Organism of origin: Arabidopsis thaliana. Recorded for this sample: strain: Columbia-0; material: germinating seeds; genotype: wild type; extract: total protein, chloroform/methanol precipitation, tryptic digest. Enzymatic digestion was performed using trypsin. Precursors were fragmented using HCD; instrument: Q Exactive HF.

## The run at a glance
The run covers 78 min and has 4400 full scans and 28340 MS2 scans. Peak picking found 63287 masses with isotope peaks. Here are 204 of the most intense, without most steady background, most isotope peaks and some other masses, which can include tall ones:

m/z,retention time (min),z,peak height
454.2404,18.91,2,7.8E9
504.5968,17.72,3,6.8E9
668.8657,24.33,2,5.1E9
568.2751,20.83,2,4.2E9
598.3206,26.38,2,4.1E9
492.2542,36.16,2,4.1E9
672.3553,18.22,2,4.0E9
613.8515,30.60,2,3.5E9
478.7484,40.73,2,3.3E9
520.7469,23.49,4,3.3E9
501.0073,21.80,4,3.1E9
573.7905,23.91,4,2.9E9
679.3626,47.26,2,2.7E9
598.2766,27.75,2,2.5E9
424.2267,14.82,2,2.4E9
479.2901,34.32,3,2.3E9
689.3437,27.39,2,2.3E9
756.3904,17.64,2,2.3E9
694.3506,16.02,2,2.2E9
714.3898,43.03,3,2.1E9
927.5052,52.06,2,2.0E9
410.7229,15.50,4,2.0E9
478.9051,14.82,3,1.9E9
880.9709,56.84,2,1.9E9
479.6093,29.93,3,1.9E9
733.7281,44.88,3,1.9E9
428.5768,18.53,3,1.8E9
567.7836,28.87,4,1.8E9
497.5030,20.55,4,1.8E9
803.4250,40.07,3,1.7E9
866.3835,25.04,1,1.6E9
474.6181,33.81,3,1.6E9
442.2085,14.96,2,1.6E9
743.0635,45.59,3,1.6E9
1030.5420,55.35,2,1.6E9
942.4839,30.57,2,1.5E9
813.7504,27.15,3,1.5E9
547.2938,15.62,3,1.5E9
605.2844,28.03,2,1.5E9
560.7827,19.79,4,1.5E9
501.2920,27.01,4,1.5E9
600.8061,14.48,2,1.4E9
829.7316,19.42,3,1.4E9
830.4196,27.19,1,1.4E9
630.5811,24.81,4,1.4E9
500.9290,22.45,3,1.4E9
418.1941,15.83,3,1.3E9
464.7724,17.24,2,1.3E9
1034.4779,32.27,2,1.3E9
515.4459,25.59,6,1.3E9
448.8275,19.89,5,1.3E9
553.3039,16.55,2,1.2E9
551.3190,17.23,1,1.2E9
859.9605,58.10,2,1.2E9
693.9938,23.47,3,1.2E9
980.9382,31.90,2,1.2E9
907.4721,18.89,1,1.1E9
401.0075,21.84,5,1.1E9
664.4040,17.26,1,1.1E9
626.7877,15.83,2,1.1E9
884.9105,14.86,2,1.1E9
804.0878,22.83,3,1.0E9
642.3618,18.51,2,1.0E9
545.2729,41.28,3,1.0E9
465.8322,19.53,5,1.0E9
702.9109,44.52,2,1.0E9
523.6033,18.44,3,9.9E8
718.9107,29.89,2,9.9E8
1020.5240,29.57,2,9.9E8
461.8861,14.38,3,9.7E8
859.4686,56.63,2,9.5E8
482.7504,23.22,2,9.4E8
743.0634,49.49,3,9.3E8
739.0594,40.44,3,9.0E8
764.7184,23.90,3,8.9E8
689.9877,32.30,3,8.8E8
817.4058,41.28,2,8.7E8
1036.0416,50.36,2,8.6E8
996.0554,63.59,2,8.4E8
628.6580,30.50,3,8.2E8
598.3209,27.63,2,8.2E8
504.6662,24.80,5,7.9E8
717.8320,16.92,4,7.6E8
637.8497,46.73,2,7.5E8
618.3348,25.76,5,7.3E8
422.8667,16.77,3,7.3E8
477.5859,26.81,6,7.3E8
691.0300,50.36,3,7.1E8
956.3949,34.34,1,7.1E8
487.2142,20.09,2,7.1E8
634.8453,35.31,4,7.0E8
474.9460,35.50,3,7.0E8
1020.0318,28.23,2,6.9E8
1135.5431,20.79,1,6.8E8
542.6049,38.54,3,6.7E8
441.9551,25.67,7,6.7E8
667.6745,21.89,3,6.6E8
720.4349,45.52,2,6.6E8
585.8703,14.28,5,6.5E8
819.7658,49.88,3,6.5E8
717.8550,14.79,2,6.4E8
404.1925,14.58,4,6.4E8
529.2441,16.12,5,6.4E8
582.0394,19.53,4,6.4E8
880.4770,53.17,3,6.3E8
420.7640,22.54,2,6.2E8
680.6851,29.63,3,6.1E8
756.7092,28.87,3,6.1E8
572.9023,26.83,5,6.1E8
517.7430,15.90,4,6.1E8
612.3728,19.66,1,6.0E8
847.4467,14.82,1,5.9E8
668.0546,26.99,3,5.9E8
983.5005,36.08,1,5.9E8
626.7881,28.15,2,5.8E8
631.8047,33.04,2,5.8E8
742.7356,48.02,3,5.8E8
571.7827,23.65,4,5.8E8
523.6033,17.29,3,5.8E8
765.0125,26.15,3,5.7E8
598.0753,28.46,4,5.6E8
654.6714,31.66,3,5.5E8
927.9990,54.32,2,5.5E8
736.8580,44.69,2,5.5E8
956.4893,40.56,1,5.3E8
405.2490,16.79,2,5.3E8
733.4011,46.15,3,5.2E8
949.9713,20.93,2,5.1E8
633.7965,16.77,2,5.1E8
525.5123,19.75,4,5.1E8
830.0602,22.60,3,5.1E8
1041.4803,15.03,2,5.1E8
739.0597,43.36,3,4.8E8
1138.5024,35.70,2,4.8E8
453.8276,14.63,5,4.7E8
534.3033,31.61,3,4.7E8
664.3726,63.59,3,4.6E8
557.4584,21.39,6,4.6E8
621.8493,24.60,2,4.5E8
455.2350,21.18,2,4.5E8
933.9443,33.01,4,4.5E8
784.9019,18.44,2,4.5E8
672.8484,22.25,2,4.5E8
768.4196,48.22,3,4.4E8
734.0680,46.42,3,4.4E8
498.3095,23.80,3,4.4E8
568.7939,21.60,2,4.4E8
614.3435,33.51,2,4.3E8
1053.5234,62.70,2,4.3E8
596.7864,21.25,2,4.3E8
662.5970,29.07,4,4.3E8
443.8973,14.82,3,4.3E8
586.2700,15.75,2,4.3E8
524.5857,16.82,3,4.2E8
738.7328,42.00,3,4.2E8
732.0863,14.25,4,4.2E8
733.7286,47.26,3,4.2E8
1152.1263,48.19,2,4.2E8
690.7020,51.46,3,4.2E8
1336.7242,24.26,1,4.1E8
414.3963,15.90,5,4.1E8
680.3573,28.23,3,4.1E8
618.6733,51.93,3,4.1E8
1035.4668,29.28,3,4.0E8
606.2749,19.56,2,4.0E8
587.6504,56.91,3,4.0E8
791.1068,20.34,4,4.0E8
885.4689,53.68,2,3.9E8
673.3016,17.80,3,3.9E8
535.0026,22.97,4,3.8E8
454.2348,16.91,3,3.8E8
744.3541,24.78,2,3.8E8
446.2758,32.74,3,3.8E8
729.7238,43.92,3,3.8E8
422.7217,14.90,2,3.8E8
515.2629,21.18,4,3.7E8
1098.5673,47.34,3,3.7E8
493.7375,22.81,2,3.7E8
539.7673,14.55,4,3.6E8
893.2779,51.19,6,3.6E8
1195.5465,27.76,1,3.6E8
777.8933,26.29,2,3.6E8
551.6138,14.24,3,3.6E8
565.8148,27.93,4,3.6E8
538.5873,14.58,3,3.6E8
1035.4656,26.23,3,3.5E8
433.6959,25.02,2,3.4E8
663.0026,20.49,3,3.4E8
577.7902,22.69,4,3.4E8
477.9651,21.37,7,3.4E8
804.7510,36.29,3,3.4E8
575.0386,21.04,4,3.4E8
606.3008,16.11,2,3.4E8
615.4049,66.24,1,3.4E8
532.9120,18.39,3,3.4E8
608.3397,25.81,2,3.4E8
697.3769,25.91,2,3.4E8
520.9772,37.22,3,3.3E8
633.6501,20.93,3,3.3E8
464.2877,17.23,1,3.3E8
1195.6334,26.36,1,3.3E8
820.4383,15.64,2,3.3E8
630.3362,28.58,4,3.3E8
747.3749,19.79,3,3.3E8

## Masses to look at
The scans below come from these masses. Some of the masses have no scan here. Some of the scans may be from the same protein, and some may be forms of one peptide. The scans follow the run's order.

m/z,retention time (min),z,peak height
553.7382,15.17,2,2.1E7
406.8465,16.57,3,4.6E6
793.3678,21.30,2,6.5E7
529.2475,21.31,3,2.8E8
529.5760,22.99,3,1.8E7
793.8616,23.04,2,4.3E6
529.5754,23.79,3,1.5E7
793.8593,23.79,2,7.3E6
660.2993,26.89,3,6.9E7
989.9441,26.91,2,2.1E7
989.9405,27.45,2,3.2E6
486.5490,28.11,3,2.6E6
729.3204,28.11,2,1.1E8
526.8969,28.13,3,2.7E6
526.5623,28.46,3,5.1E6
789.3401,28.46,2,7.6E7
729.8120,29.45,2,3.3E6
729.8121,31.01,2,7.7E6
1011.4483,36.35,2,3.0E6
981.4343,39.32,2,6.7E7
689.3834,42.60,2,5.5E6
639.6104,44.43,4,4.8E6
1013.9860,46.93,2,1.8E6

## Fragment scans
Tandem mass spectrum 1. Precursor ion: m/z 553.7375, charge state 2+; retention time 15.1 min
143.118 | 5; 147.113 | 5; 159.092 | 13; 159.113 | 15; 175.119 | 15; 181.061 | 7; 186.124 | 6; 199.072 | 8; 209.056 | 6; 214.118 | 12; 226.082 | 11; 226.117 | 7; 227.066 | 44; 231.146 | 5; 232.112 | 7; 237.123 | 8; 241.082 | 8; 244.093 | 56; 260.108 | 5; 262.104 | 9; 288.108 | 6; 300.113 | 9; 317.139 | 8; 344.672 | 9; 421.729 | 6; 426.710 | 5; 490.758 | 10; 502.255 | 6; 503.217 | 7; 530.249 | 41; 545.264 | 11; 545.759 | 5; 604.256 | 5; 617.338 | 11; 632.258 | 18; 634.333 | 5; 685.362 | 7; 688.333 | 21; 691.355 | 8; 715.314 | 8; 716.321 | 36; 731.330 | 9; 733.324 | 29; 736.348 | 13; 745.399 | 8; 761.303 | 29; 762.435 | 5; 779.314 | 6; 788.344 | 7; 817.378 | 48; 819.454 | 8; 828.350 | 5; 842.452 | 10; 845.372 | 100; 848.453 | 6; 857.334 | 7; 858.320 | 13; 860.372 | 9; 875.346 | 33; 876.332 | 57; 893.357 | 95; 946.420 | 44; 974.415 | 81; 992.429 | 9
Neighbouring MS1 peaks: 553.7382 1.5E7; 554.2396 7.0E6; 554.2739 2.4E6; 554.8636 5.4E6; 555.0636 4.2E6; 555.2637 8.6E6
Fragment assignments:
y2	262.10
y5	733.32
y6	893.36
y7	992.43
b3	214.12
b5	530.25
b6	716.32
b7	845.37
b8	974.42
y2-H2O	244.09
y5-H2O	715.31
y6-H2O	875.35
y6-NH3	876.33
b7-NH3	828.35
a3	186.12
a5	502.26
a6	688.33
a7	817.38
a8	946.42
internal-VC(+57.02)-CO	232.11
internal-VC(+57.02)	260.11
internal-C(+57.02)R	317.14
internal-C(+57.02)RW	503.22
internal-C(+57.02)RWE	632.26
immonium W	159.09
Best match: GGVC(+57.02)RWEEN - very high
Source protein: Defensin-like protein 192 (ATTI7, Q42330)

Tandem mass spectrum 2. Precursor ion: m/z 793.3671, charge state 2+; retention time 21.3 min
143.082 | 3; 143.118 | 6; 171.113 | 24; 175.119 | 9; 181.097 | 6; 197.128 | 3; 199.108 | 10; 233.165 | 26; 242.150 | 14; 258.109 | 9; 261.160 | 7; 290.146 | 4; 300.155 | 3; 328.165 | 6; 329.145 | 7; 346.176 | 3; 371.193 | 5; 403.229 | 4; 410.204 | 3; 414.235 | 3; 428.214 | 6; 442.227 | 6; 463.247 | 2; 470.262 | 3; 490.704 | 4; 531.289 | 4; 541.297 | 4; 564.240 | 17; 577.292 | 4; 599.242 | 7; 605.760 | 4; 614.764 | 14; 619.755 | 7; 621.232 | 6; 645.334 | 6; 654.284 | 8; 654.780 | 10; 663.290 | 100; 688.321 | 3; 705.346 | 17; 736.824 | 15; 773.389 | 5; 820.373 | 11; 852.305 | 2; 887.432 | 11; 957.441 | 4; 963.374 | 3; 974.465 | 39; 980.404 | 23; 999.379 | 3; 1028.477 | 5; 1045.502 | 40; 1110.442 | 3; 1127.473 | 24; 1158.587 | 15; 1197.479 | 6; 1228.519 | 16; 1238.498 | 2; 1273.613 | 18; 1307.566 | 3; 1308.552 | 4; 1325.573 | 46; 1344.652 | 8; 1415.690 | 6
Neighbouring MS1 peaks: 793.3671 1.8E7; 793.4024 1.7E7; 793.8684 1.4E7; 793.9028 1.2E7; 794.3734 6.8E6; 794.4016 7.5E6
Fragment assignments:
y3	463.25
y4	577.29
y5	705.35
y6	820.37
y7	980.40
y7^2	490.70
y8	1127.47
y8^2	564.24
y9	1228.52
y9^2	614.76
y10	1325.57
y10^2	663.29
y11^2	736.82
b2	261.16
y5-NH3	688.32
y7-NH3	963.37
y8-NH3	1110.44
y9-H2O^2	605.76
y10-H2O	1307.57
y10-NH3	1308.55
y10-H2O^2	654.28
y10-NH3^2	654.78
a2	233.17
internal-PT-CO	171.11
internal-PT-H2O	181.10
internal-PT	199.11
internal-FPT-H2O	328.17
internal-FPT	346.18
internal-PTFC(+57.02)D	621.23
Best match: IFPTFC(+57.02)DQNC(+57.02)RK - very high
Source protein: Defensin-like protein 192 (ATTI7, Q42330)

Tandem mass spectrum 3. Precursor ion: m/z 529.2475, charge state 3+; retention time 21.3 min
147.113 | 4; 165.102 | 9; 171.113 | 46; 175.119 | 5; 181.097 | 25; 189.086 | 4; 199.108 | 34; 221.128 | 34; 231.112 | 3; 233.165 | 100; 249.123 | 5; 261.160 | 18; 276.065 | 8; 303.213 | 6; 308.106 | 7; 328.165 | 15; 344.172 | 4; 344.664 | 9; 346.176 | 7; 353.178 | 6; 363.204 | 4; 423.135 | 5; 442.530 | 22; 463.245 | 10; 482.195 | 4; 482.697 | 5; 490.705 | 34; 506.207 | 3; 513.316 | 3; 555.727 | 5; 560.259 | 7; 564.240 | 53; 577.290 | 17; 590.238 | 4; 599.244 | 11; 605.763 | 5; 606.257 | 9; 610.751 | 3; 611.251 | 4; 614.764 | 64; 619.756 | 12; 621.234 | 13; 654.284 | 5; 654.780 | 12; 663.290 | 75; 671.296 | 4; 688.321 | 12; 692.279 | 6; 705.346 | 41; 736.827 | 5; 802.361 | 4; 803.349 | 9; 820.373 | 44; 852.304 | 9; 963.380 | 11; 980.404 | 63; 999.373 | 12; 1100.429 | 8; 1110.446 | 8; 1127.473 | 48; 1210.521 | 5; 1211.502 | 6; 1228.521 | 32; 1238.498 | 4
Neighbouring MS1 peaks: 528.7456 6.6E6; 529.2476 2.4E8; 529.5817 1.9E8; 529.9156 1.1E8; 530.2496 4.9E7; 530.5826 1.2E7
Same neutral mass as scan 2, at another charge and at about the same time. The peaks in common include scan 2's y7, y7^2, y8, y8^2, y9, y9^2, y10^2 and y11^2.
Fragment assignments:
y1	147.11
y2	303.21
y3	463.25
y4	577.29
y5	705.35
y5^2	353.18
y6	820.37
y7	980.40
y7^2	490.71
y8	1127.47
y8^2	564.24
y9	1228.52
y9^2	614.76
y10^2	663.29
y10^3	442.53
y11^2	736.83
b2	261.16
y4-NH3	560.26
y5-NH3	688.32
y5-NH3^2	344.66
y6-H2O	802.36
y6-NH3	803.35
y7-NH3	963.38
y7-NH3^2	482.20
y8-NH3	1110.45
y8-NH3^2	555.73
y9-H2O	1210.52
y9-NH3	1211.50
y9-H2O^2	605.76
y10-H2O^2	654.28
y10-NH3^2	654.78
a2	233.17
internal-PT-CO	171.11
internal-PT-H2O	181.10
internal-PT	199.11
internal-TF-CO	221.13
internal-TF-H2O	231.11
internal-TF	249.12
internal-C(+57.02)D	276.07
internal-FC(+57.02)	308.11
internal-FPT-H2O	328.17
internal-FPT	346.18
internal-FC(+57.02)D	423.14
internal-PTFC(+57.02)	506.21
internal-PTFC(+57.02)D	621.23
Best match: IFPTFC(+57.02)DQNC(+57.02)RK - very high
Source protein: Defensin-like protein 192 (ATTI7, Q42330)

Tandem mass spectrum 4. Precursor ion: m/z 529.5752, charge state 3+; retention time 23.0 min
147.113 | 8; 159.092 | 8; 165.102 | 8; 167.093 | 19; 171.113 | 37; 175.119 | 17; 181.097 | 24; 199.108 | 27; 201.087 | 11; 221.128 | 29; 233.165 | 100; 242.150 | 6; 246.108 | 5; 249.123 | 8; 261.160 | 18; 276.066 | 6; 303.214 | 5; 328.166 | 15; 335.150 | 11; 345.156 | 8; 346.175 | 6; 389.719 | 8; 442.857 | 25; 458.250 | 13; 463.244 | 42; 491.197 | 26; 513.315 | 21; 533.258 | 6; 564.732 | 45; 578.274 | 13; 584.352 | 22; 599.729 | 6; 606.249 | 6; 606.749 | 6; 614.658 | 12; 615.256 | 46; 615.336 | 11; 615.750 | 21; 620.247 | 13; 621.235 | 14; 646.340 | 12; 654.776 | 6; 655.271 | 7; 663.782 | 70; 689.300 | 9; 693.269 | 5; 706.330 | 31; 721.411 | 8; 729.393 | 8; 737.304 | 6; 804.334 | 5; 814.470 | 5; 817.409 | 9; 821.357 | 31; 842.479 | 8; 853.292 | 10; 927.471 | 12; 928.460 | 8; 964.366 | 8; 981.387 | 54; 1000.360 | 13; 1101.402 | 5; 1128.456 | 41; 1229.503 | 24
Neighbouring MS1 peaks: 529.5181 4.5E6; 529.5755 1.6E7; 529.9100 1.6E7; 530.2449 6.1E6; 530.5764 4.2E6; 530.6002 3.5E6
Against scan 3, this peptide measures about 0.98 Da heavier. The peaks in common include that scan's b2, y1, y2 and y3. Shifted by that mass, divided by the ion's charge: that scan's y4 to 578.27, y5 to 706.33, y6 to 821.36, y7 to 981.39, y7^2 to 491.20.
Fragment assignments:
y1	147.11
y2	303.21
y3	463.24
y4	578.27
y5	706.33
y6	821.36
y7	981.39
y7^2	491.20
y8	1128.46
y8^2	564.73
y9	1229.50
y9^2	615.26
y10^2	663.78
y10^3	442.86
b2	261.16
y5-NH3	689.30
y5-NH3^2	345.16
y6-NH3	804.33
y7-NH3	964.37
y9-H2O^2	606.25
y10-H2O^2	654.78
y10-NH3^2	655.27
a2	233.17
internal-PT-CO	171.11
internal-PT-H2O	181.10
internal-PT	199.11
internal-TF-CO	221.13
internal-TF	249.12
internal-C(+57.02)D	276.07
internal-FPT-H2O	328.17
internal-FPT	346.18
internal-PTFC(+57.02)D	621.24
y9-H2O^2 13C	606.75
Best match: IFPTFC(+57.02)DQN(+0.98)C(+57.02)RK - very high
Source protein: Defensin-like protein 192 (ATTI7, Q42330)

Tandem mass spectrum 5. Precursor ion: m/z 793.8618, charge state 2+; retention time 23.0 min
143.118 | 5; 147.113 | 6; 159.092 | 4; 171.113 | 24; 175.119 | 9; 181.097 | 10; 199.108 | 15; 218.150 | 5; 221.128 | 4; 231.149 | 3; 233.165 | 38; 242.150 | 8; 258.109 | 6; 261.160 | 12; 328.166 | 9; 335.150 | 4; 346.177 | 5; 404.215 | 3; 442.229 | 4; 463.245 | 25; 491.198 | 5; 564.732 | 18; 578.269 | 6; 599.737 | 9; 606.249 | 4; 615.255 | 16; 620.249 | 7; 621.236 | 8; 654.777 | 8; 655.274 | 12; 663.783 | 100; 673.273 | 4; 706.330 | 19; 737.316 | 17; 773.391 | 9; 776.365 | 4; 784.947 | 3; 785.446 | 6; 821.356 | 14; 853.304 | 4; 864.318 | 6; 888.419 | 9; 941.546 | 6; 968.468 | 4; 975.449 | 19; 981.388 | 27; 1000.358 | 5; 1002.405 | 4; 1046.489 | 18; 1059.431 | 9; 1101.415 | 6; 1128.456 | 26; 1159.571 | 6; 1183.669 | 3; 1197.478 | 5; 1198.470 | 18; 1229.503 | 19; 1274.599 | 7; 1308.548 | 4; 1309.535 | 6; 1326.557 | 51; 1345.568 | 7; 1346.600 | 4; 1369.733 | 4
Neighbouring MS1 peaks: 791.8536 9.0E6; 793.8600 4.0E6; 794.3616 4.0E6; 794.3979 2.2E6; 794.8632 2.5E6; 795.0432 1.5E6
The same neutral mass as scan 4, in a different charge state and at about the same time. The peaks in common include scan 4's y6, y7, y7^2, y8, y8^2, y9, y9^2 and y10^2.
Fragment assignments:
y1	147.11
y3	463.25
y4	578.27
y5	706.33
y6	821.36
y7	981.39
y7^2	491.20
y8	1128.46
y8^2	564.73
y9	1229.50
y9^2	615.26
y10	1326.56
y10^2	663.78
y11^2	737.32
b2	261.16
y9-H2O^2	606.25
y10-H2O	1308.55
y10-NH3	1309.54
y10-H2O^2	654.78
y10-NH3^2	655.27
a2	233.17
internal-PT-CO	171.11
internal-PT-H2O	181.10
internal-PT	199.11
internal-FPT-H2O	328.17
internal-FPT	346.18
internal-PTFC(+57.02)D	621.24
Best match: IFPTFC(+57.02)DQN(+0.98)C(+57.02)RK - very high
Source protein: Defensin-like protein 192 (ATTI7, Q42330)

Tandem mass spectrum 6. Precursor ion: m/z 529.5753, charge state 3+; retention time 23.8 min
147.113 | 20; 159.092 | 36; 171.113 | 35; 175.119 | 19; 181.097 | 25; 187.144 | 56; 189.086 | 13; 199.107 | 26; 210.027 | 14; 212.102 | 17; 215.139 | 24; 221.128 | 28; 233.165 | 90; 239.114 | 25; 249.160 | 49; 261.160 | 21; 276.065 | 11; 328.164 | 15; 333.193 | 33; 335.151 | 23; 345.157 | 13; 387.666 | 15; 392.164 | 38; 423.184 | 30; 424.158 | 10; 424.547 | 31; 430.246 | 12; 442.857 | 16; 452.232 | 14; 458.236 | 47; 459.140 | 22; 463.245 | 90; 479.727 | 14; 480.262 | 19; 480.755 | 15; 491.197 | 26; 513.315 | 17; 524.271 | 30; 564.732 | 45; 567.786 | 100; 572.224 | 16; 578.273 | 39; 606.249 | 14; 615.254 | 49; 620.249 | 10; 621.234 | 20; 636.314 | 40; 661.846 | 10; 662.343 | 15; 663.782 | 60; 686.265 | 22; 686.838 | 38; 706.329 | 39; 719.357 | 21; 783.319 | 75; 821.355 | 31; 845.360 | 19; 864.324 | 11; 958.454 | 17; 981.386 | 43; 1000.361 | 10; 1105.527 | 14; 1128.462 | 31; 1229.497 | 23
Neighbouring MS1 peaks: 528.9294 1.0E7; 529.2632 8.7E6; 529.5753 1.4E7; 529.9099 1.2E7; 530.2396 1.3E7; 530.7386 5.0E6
The same precursor as scan 4. Shared peaks include that scan's y7, y7^2, y8, y8^2, y9, y9^2, y10^2 and y10^3.
Fragment assignments:
y1	147.11
y3	463.25
y4	578.27
y5	706.33
y6	821.36
y7	981.39
y7^2	491.20
y8	1128.46
y8^2	564.73
y9	1229.50
y9^2	615.25
y10^2	663.78
y10^3	442.86
b2	261.16
y5-NH3^2	345.16
y9-H2O^2	606.25
a2	233.17
internal-PTFC(+57.02)D	621.23
Best match: IFPTFC(+57.02)DQN(+0.98)C(+57.02)RK - very high
Source protein: Defensin-like protein 192 (ATTI7, Q42330)

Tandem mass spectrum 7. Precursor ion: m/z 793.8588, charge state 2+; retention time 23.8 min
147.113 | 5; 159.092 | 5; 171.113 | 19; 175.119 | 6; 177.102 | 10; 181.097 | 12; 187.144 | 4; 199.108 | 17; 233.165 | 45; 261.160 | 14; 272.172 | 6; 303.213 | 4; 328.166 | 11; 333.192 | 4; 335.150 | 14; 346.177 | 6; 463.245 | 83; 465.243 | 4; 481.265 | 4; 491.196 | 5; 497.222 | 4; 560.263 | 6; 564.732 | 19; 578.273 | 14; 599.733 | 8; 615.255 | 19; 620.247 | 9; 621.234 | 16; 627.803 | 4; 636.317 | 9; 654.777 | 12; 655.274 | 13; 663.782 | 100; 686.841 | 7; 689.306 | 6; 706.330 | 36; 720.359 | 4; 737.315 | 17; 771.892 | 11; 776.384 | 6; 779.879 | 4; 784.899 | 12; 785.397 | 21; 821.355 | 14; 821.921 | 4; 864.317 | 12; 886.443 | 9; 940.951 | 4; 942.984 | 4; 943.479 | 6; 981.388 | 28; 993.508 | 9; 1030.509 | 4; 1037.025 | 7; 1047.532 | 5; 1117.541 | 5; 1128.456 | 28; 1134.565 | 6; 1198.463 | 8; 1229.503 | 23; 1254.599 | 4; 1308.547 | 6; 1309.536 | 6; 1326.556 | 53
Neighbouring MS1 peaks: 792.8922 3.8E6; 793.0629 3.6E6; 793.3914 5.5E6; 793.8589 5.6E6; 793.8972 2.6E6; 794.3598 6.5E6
The same neutral mass as scan 4, in a different charge state. Recurring here: that scan's y6, y7, y7^2, y8, y8^2, y9, y9^2 and y10^2.
Fragment assignments:
y1	147.11
y2	303.21
y3	463.25
y4	578.27
y5	706.33
y6	821.36
y7	981.39
y7^2	491.20
y8	1128.46
y8^2	564.73
y9	1229.50
y9^2	615.26
y10	1326.56
y10^2	663.78
y11^2	737.32
b2	261.16
y4-H2O	560.26
y5-NH3	689.31
y10-H2O	1308.55
y10-NH3	1309.54
y10-H2O^2	654.78
y10-NH3^2	655.27
a2	233.17
internal-PT-CO	171.11
internal-PT-H2O	181.10
internal-PT	199.11
internal-FPT-H2O	328.17
internal-FPT	346.18
internal-PTFC(+57.02)D	621.23
Best match: IFPTFC(+57.02)DQN(+0.98)C(+57.02)RK - very high
Source protein: Defensin-like protein 192 (ATTI7, Q42330)

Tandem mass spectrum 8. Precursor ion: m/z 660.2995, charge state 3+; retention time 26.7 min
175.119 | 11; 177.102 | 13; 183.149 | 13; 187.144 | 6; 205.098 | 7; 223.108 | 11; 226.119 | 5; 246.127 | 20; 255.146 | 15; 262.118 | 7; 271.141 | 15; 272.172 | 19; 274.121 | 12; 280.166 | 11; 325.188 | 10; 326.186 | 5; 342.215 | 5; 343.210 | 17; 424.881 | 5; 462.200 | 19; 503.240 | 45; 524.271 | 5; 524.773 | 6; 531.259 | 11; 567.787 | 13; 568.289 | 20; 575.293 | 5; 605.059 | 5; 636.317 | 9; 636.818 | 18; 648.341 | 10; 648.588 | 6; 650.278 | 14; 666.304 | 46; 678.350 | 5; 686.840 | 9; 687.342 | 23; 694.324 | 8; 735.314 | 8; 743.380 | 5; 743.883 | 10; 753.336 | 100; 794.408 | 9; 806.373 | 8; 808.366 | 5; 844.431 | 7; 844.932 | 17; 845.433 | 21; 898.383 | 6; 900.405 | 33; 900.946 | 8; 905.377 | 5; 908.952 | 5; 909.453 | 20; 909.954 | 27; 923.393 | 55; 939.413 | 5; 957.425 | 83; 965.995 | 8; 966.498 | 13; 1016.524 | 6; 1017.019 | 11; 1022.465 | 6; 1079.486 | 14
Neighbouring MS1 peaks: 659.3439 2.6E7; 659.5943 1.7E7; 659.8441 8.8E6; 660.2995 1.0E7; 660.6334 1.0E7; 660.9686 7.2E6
Fragment assignments:
y1	175.12
y2	272.17
y3	343.21
y4	503.24
y5	666.30
y6	753.34
y7	900.41
y8	957.43
b2	274.12
b4	531.26
b5	694.32
b7	808.37
b8	923.39
b8^2	462.20
b9	1022.47
b10	1079.49
y2-NH3	255.15
y3-NH3	326.19
y8-H2O	939.41
b8-H2O	905.38
a2	246.13
internal-GF-CO	177.10
internal-GF	205.10
Best match: C(+57.02)LKEYGGDVGFSYC(+57.02)APR - very high
Source protein: Defensin-like protein 192 (ATTI7, Q42330)

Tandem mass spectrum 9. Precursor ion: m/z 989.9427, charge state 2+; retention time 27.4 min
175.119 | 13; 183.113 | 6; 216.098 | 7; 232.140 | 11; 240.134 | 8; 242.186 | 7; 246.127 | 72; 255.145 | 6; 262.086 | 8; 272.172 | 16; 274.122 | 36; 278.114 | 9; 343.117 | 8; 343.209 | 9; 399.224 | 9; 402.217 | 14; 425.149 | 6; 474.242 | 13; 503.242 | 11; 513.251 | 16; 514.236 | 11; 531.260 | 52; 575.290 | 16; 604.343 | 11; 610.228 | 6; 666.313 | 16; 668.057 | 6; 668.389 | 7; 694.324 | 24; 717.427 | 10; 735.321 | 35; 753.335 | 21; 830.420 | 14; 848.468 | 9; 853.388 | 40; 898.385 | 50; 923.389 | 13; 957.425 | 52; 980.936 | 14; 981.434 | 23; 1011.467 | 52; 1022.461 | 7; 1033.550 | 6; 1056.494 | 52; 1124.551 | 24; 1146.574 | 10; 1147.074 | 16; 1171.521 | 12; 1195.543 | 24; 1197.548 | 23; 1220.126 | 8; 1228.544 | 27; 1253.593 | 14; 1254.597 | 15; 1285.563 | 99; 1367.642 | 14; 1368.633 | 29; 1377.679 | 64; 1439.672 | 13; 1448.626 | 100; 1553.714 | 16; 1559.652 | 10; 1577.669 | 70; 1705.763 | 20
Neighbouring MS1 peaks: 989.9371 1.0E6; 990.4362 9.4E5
The same neutral mass as scan 8, in a different charge state. Shared peaks include scan 8's b8, b9, y1, y2, y3, y4, y6 and y8.
Fragment assignments:
y1	175.12
y2	272.17
y3	343.21
y4	503.24
y6	753.34
y8	957.43
y9	1056.49
y10	1171.52
y11	1228.54
y12	1285.56
y13	1448.63
y14	1577.67
y15	1705.76
y15^2	853.39
b2	274.12
b3	402.22
b4	531.26
b5	694.32
b8	923.39
b9	1022.46
y2-NH3	255.15
y6-H2O	735.32
y14-H2O	1559.65
b4-H2O	513.25
b4-NH3	514.24
a2	246.13
prec-H2O^2	980.94
prec-NH3^2	981.43
internal-LK	242.19
internal-YGG	278.11
Best match: C(+57.02)LKEYGGDVGFSYC(+57.02)APR - very high
Source protein: Defensin-like protein 192 (ATTI7, Q42330)

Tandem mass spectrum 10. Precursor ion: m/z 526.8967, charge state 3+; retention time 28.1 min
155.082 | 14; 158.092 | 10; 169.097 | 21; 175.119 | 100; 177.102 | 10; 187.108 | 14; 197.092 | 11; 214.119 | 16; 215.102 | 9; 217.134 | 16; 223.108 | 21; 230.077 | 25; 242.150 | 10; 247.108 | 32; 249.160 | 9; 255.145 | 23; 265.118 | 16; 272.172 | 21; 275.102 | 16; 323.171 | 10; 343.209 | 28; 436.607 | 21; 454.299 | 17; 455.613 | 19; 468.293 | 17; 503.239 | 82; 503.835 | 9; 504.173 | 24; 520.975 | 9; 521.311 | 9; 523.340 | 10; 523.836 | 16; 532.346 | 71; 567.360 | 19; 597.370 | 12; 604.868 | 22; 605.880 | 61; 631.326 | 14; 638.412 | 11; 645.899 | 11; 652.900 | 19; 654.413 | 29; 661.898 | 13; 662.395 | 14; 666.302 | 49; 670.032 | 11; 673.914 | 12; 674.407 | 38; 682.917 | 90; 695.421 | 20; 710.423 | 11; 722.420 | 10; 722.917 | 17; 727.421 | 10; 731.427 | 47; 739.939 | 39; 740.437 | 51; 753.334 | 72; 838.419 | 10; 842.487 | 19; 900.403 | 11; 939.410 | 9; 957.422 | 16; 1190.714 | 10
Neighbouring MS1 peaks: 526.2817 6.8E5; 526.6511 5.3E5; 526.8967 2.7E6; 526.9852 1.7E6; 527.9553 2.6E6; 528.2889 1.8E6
Fragment assignments:
y1	175.12
y2	272.17
y3	343.21
y4	503.24
y5	666.30
y6	753.33
y7	900.40
y8	957.42
y1-NH3	158.09
y2-NH3	255.15
y8-H2O	939.41
b2-H2O	275.10
b5-H2O	504.17
a2	265.12
internal-GGD	230.08
Best match: EYGGDVGFSYC(+57.02)APR with an M+1 precursor - very high
Source protein: Defensin-like protein 192 (ATTI7, Q42330)

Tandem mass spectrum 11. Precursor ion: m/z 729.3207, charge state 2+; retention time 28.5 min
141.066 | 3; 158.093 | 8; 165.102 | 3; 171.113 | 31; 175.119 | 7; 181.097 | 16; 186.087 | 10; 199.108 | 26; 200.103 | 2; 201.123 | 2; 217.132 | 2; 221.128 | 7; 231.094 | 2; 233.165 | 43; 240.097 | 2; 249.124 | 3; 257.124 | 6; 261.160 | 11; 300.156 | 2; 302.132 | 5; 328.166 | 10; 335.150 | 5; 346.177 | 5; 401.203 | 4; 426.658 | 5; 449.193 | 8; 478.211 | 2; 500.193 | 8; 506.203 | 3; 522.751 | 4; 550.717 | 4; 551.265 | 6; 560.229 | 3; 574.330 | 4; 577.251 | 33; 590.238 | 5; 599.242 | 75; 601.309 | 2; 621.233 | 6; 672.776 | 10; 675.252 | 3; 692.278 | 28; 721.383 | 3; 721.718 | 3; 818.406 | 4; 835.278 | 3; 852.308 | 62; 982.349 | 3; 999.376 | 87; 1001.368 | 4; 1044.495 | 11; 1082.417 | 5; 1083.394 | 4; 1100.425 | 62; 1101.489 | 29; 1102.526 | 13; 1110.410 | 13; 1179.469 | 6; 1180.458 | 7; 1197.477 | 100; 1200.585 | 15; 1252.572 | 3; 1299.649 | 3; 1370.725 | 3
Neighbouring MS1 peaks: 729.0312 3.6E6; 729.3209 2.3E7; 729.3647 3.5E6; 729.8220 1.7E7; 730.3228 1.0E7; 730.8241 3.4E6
Against scan 2, this peptide measures about 128.09 Da lighter. The peaks in common include scan 2's b2. Shifted by that mass: scan 2's y3 to 335.15 (y2 here), y4 to 449.19 (y3 here), y5 to 577.25 (y4 here), y6 to 692.28 (y5 here), y7 to 852.31 (y6 here).
Fragment assignments:
y1	175.12
y2	335.15
y3	449.19
y4	577.25
y5	692.28
y6	852.31
y6^2	426.66
y7	999.38
y7^2	500.19
y8	1100.43
y8^2	550.72
y9	1197.48
y9^2	599.24
y10^2	672.78
b2	261.16
y1-NH3	158.09
y4-NH3	560.23
y5-NH3	675.25
y6-NH3	835.28
y7-NH3	982.35
y8-H2O	1082.42
y8-NH3	1083.39
y9-H2O	1179.47
y9-NH3	1180.46
y9-H2O^2	590.24
a2	233.17
internal-PT-CO	171.11
internal-PT-H2O	181.10
internal-PT	199.11
internal-TF-CO	221.13
internal-TF	249.12
internal-FPT-H2O	328.17
internal-FPT	346.18
internal-PTFC(+57.02)	506.20
internal-PTFC(+57.02)D	621.23
Best match: IFPTFC(+57.02)DQNC(+57.02)R - very high
Source protein: Defensin-like protein 192 (ATTI7, Q42330)

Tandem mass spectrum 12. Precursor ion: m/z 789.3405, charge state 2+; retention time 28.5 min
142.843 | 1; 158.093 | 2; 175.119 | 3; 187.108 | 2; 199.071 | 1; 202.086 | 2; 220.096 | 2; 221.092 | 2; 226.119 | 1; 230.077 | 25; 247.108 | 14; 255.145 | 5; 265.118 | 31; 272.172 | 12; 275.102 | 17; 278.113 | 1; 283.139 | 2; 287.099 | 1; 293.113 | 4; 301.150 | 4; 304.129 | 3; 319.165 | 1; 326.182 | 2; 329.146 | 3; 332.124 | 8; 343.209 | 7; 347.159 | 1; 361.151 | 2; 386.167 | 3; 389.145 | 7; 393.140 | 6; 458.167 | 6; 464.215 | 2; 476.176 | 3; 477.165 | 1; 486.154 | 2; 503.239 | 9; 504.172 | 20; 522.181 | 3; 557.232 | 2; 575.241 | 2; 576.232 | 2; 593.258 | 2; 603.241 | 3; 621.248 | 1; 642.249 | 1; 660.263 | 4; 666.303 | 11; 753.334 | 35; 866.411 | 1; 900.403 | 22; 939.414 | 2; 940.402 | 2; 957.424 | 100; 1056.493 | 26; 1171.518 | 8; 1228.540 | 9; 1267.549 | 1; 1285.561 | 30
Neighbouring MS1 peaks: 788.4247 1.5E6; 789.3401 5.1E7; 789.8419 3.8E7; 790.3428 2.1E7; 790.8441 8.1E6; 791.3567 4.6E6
Compared with scan 9, the neutral mass is about 401.20 Da lighter. The peaks in common include that scan's y3, y4, y6, y8, y9, y10, y11 and y12. Shifted by that mass: that scan's b5 to 293.11 (b2 here), b8 to 522.18 (b5 here), b9 to 621.25 (b6 here).
Fragment assignments:
y1	175.12
y2	272.17
y3	343.21
y4	503.24
y5	666.30
y6	753.33
y7	900.40
y8	957.42
y9	1056.49
y10	1171.52
y11	1228.54
y12	1285.56
b2	293.11
b5	522.18
b6	621.25
y1-NH3	158.09
y2-NH3	255.15
y3-NH3	326.18
y8-H2O	939.41
y8-NH3	940.40
y12-H2O	1267.55
b2-H2O	275.10
b3-H2O	332.12
b4-H2O	389.15
b5-H2O	504.17
b6-H2O	603.24
b7-H2O	660.26
a2	265.12
a6	593.26
internal-YG	221.09
internal-GGD	230.08
internal-YGG	278.11
internal-GGDV	329.15
internal-YGGD	393.14
Best match: EYGGDVGFSYC(+57.02)APR - very high
Source protein: Defensin-like protein 192 (ATTI7, Q42330)

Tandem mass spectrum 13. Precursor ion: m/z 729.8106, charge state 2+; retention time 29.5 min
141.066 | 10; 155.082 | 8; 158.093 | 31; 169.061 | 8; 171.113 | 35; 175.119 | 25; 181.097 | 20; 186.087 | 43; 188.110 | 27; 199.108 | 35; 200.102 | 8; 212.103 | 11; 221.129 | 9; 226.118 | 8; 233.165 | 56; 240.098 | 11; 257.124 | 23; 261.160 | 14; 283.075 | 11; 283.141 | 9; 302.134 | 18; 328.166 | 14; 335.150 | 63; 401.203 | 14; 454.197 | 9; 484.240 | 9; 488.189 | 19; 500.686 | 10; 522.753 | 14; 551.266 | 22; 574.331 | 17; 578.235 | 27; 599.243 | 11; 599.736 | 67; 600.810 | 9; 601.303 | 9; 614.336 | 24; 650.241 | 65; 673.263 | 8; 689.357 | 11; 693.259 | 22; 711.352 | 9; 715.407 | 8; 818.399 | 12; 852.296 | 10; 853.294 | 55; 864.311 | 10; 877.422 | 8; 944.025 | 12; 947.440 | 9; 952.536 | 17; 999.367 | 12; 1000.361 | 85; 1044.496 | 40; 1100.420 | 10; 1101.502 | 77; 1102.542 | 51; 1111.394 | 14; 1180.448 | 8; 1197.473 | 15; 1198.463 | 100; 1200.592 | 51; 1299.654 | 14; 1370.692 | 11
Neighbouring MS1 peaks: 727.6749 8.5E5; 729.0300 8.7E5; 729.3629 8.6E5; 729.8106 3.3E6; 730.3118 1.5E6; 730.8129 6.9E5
Compared with scan 11, this peptide measures about 0.98 Da heavier. The peaks in common include that scan's b2, y1 and y2. Moved by the same mass, divided by the ion's charge: scan 11's y4 to 578.24, y5 to 693.26, y6 to 853.29, y7 to 1000.36, y7^2 to 500.69.
Fragment assignments:
y1	175.12
y2	335.15
y4	578.24
y5	693.26
y6	853.29
y7	1000.36
y7^2	500.69
y9	1198.46
y9^2	599.74
y10^2	673.26
b2	261.16
y1-NH3	158.09
y9-H2O	1180.45
a2	233.17
Best match: IFPTFC(+57.02)DQN(+0.98)C(+57.02)R - high
Source protein: Defensin-like protein 192 (ATTI7, Q42330)

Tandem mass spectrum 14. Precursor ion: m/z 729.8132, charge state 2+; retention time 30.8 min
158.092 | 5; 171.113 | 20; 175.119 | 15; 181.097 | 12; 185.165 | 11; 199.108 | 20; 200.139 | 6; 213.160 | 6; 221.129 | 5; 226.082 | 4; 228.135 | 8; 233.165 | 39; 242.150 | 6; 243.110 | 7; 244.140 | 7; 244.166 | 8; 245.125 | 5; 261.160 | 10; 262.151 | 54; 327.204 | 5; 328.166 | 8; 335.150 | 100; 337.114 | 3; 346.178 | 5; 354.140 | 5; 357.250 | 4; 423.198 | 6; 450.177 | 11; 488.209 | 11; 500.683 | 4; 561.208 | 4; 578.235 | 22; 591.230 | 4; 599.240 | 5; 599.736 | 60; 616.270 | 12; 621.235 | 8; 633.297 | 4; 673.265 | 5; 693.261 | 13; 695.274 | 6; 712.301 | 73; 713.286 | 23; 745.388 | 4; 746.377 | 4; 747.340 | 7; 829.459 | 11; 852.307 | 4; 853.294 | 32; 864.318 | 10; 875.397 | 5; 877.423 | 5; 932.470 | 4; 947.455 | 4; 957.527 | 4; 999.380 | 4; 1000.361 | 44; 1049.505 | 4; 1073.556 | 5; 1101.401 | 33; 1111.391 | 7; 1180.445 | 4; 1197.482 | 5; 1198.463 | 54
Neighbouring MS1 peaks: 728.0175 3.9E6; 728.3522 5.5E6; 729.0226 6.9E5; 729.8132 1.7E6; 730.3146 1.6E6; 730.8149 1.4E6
Same precursor as scan 13. Recurring here: scan 13's y4, y5, y6, y7, y7^2, y9, y9^2 and y10^2.
Fragment assignments:
y1	175.12
y2	335.15
y3	450.18
y4	578.24
y5	693.26
y6	853.29
y7	1000.36
y7^2	500.68
y8	1101.40
y9	1198.46
y9^2	599.74
y10^2	673.27
b2	261.16
y1-NH3	158.09
y4-NH3	561.21
y9-H2O	1180.45
a2	233.17
internal-PT-CO	171.11
internal-PT-H2O	181.10
internal-PT	199.11
internal-FPT-H2O	328.17
internal-FPT	346.18
internal-PTFC(+57.02)D	621.24
Best match: IFPTFC(+57.02)DQN(+0.98)C(+57.02)R - very high
Source protein: Defensin-like protein 192 (ATTI7, Q42330)

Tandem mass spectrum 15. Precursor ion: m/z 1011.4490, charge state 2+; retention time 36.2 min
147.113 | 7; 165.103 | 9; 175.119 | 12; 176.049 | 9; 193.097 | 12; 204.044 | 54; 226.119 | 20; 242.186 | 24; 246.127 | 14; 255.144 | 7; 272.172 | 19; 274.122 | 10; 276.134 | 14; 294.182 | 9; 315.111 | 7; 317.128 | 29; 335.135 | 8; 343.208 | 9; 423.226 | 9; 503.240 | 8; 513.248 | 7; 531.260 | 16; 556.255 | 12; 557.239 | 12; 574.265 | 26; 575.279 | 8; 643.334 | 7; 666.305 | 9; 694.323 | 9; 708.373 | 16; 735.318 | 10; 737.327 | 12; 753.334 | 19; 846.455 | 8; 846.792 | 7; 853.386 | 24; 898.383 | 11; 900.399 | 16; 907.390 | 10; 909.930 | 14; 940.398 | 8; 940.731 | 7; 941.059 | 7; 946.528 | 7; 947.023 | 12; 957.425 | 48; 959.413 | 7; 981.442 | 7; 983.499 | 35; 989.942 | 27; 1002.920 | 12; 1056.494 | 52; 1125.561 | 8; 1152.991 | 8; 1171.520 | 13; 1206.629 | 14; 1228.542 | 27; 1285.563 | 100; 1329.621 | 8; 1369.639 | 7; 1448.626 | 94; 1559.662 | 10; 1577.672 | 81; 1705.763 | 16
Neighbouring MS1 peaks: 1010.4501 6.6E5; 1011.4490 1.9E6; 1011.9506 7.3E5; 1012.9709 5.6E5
Relative to scan 8, this peptide measures about 43.01 Da heavier. Recurring here: scan 8's y1, y2, y3, y4, y5, y6, y7 and y8. Moved by the same mass: that scan's b2 to 317.13, b4 to 574.27, b5 to 737.33.
Fragment assignments:
y1	175.12
y2	272.17
y3	343.21
y4	503.24
y5	666.31
y6	753.33
y7	900.40
y8	957.43
y9	1056.49
y10	1171.52
y11	1228.54
y12	1285.56
y13	1448.63
y14	1577.67
y15	1705.76
y15^2	853.39
y16^2	909.93
b1	204.04
b2	317.13
b4	574.27
b5	737.33
y2-NH3	255.14
y6-H2O	735.32
y8-NH3	940.40
y14-H2O	1559.66
b4-H2O	556.26
b4-NH3	557.24
a1	176.05
internal-LK	242.19
Best match: (+43.01)-C(+57.02)LKEYGGDVGFSYC(+57.02)APR - high
Source protein: Defensin-like protein 192 (ATTI7, Q42330)

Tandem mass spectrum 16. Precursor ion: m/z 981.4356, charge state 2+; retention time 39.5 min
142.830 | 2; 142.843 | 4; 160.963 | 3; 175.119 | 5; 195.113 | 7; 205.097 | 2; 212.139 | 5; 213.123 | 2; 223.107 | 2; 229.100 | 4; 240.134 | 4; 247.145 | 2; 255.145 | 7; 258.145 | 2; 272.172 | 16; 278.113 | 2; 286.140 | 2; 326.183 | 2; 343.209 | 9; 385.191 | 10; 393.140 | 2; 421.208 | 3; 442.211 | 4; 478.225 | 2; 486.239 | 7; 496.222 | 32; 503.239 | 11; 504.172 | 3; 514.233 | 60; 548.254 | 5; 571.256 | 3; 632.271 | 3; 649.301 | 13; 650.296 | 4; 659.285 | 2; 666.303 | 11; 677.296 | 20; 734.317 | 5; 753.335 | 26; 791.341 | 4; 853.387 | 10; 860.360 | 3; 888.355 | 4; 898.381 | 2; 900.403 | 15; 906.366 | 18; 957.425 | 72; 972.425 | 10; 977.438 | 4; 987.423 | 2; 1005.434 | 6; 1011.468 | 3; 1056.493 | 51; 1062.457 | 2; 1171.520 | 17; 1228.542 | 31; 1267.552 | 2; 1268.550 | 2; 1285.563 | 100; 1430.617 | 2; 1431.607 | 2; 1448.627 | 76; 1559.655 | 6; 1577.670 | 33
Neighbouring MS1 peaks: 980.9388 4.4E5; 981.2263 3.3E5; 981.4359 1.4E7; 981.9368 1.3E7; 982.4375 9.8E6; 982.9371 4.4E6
Relative to scan 9, this peptide measures about 17.01 Da lighter. The peaks in common include scan 9's y8, y9, y10, y11, y12, y13, y14 and y15^2. Moved by the same mass: scan 9's b4 to 514.23, b5 to 677.30, b8 to 906.37, b9 to 1005.43.
Fragment assignments:
y1	175.12
y2	272.17
y3	343.21
y4	503.24
y5	666.30
y6	753.34
y7	900.40
y8	957.43
y9	1056.49
y10	1171.52
y11	1228.54
y12	1285.56
y13	1448.63
y14	1577.67
y15^2	853.39
b3	385.19
b4	514.23
b5	677.30
b6	734.32
b7	791.34
b8	906.37
b9	1005.43
b10	1062.46
y2-NH3	255.15
y3-NH3	326.18
y12-H2O	1267.55
y13-H2O	1430.62
y13-NH3	1431.61
y14-H2O	1559.66
b4-H2O	496.22
b5-H2O	659.29
b8-H2O	888.36
b9-H2O	987.42
a2	229.10
a4	486.24
a5	649.30
a9	977.44
prec-H2O^2	972.43
internal-GF	205.10
internal-KE-H2O	240.13
internal-KE	258.15
internal-YGG	278.11
internal-YGGD	393.14
internal-KEY	421.21
y12-H2O 13C	1268.55
Best match: C(+39.99)LKEYGGDVGFSYC(+57.02)APR - moderate
Source protein: Defensin-like protein 192 (ATTI7, Q42330), if the peptide is right

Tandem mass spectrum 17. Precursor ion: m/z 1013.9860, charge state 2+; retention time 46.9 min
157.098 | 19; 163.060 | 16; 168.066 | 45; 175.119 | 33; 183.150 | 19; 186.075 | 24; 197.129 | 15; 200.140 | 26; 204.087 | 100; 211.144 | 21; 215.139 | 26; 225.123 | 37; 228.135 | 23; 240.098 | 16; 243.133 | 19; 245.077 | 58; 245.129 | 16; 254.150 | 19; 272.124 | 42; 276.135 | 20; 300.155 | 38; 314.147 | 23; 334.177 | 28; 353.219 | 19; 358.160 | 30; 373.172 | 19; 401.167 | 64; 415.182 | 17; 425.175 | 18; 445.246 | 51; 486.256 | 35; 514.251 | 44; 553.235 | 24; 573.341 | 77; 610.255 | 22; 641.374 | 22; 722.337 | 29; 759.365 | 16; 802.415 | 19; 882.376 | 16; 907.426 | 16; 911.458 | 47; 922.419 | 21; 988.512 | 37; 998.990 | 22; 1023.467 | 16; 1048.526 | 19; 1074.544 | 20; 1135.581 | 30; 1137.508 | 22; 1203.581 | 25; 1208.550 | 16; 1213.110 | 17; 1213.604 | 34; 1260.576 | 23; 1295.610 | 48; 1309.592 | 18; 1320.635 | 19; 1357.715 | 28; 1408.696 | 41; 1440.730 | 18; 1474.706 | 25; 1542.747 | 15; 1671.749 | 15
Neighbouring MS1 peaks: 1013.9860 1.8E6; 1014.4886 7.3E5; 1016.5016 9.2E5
Fragment assignments:
y1	175.12
y10	1074.54
y11	1203.58
y14	1474.71
b2	276.14
Best match: FQEFGDVEAEIAEVGTER with an M+1 precursor - low
Source protein: soluble epoxide hydrolase (AT9943_LOCUS7772, A0A7G2EFD3), if the peptide is right

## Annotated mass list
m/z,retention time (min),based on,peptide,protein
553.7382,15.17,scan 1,GGVC(+57.02)RWEEN,ATTI7
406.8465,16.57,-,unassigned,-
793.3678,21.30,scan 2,IFPTFC(+57.02)DQNC(+57.02)RK,ATTI7
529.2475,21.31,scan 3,IFPTFC(+57.02)DQNC(+57.02)RK,ATTI7
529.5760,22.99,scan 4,IFPTFC(+57.02)DQN(+0.98)C(+57.02)RK,ATTI7
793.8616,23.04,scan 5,IFPTFC(+57.02)DQN(+0.98)C(+57.02)RK,ATTI7
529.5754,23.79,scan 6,IFPTFC(+57.02)DQN(+0.98)C(+57.02)RK,ATTI7
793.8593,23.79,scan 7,IFPTFC(+57.02)DQN(+0.98)C(+57.02)RK,ATTI7
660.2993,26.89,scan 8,C(+57.02)LKEYGGDVGFSYC(+57.02)APR,ATTI7
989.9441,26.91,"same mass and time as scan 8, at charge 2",C(+57.02)LKEYGGDVGFSYC(+57.02)APR,ATTI7
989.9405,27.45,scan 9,C(+57.02)LKEYGGDVGFSYC(+57.02)APR,ATTI7
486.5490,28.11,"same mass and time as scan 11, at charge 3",IFPTFC(+57.02)DQNC(+57.02)R,ATTI7
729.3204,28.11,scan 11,IFPTFC(+57.02)DQNC(+57.02)R,ATTI7
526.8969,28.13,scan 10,EYGGDVGFSYC(+57.02)APR with an M+1 precursor,ATTI7
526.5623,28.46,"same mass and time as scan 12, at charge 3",EYGGDVGFSYC(+57.02)APR,ATTI7
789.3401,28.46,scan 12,EYGGDVGFSYC(+57.02)APR,ATTI7
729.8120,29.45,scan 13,IFPTFC(+57.02)DQN(+0.98)C(+57.02)R,ATTI7
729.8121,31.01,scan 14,IFPTFC(+57.02)DQN(+0.98)C(+57.02)R,ATTI7
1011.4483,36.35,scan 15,(+43.01)-C(+57.02)LKEYGGDVGFSYC(+57.02)APR,ATTI7
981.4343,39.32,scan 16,C(+39.99)LKEYGGDVGFSYC(+57.02)APR (uncertain),"ATTI7, if the peptide is right"
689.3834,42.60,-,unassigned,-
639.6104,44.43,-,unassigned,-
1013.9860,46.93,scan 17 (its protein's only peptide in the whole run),FQEFGDVEAEIAEVGTER with an M+1 precursor (only a guess),"soluble epoxide hydrolase (A0A7G2EFD3), if the peptide is right (rests on one peptide)"

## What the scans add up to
- Scans 1, 2, 3, 4, 5, 6, 7, 8, 9, 10, 11, 12, 13, 14 and 15: 5 peptides of Defensin-like protein 192 (ATTI7, Q42330). These scans cover residues 32-60 and 66-74 of its 98 residues. Scan 16 may belong here too.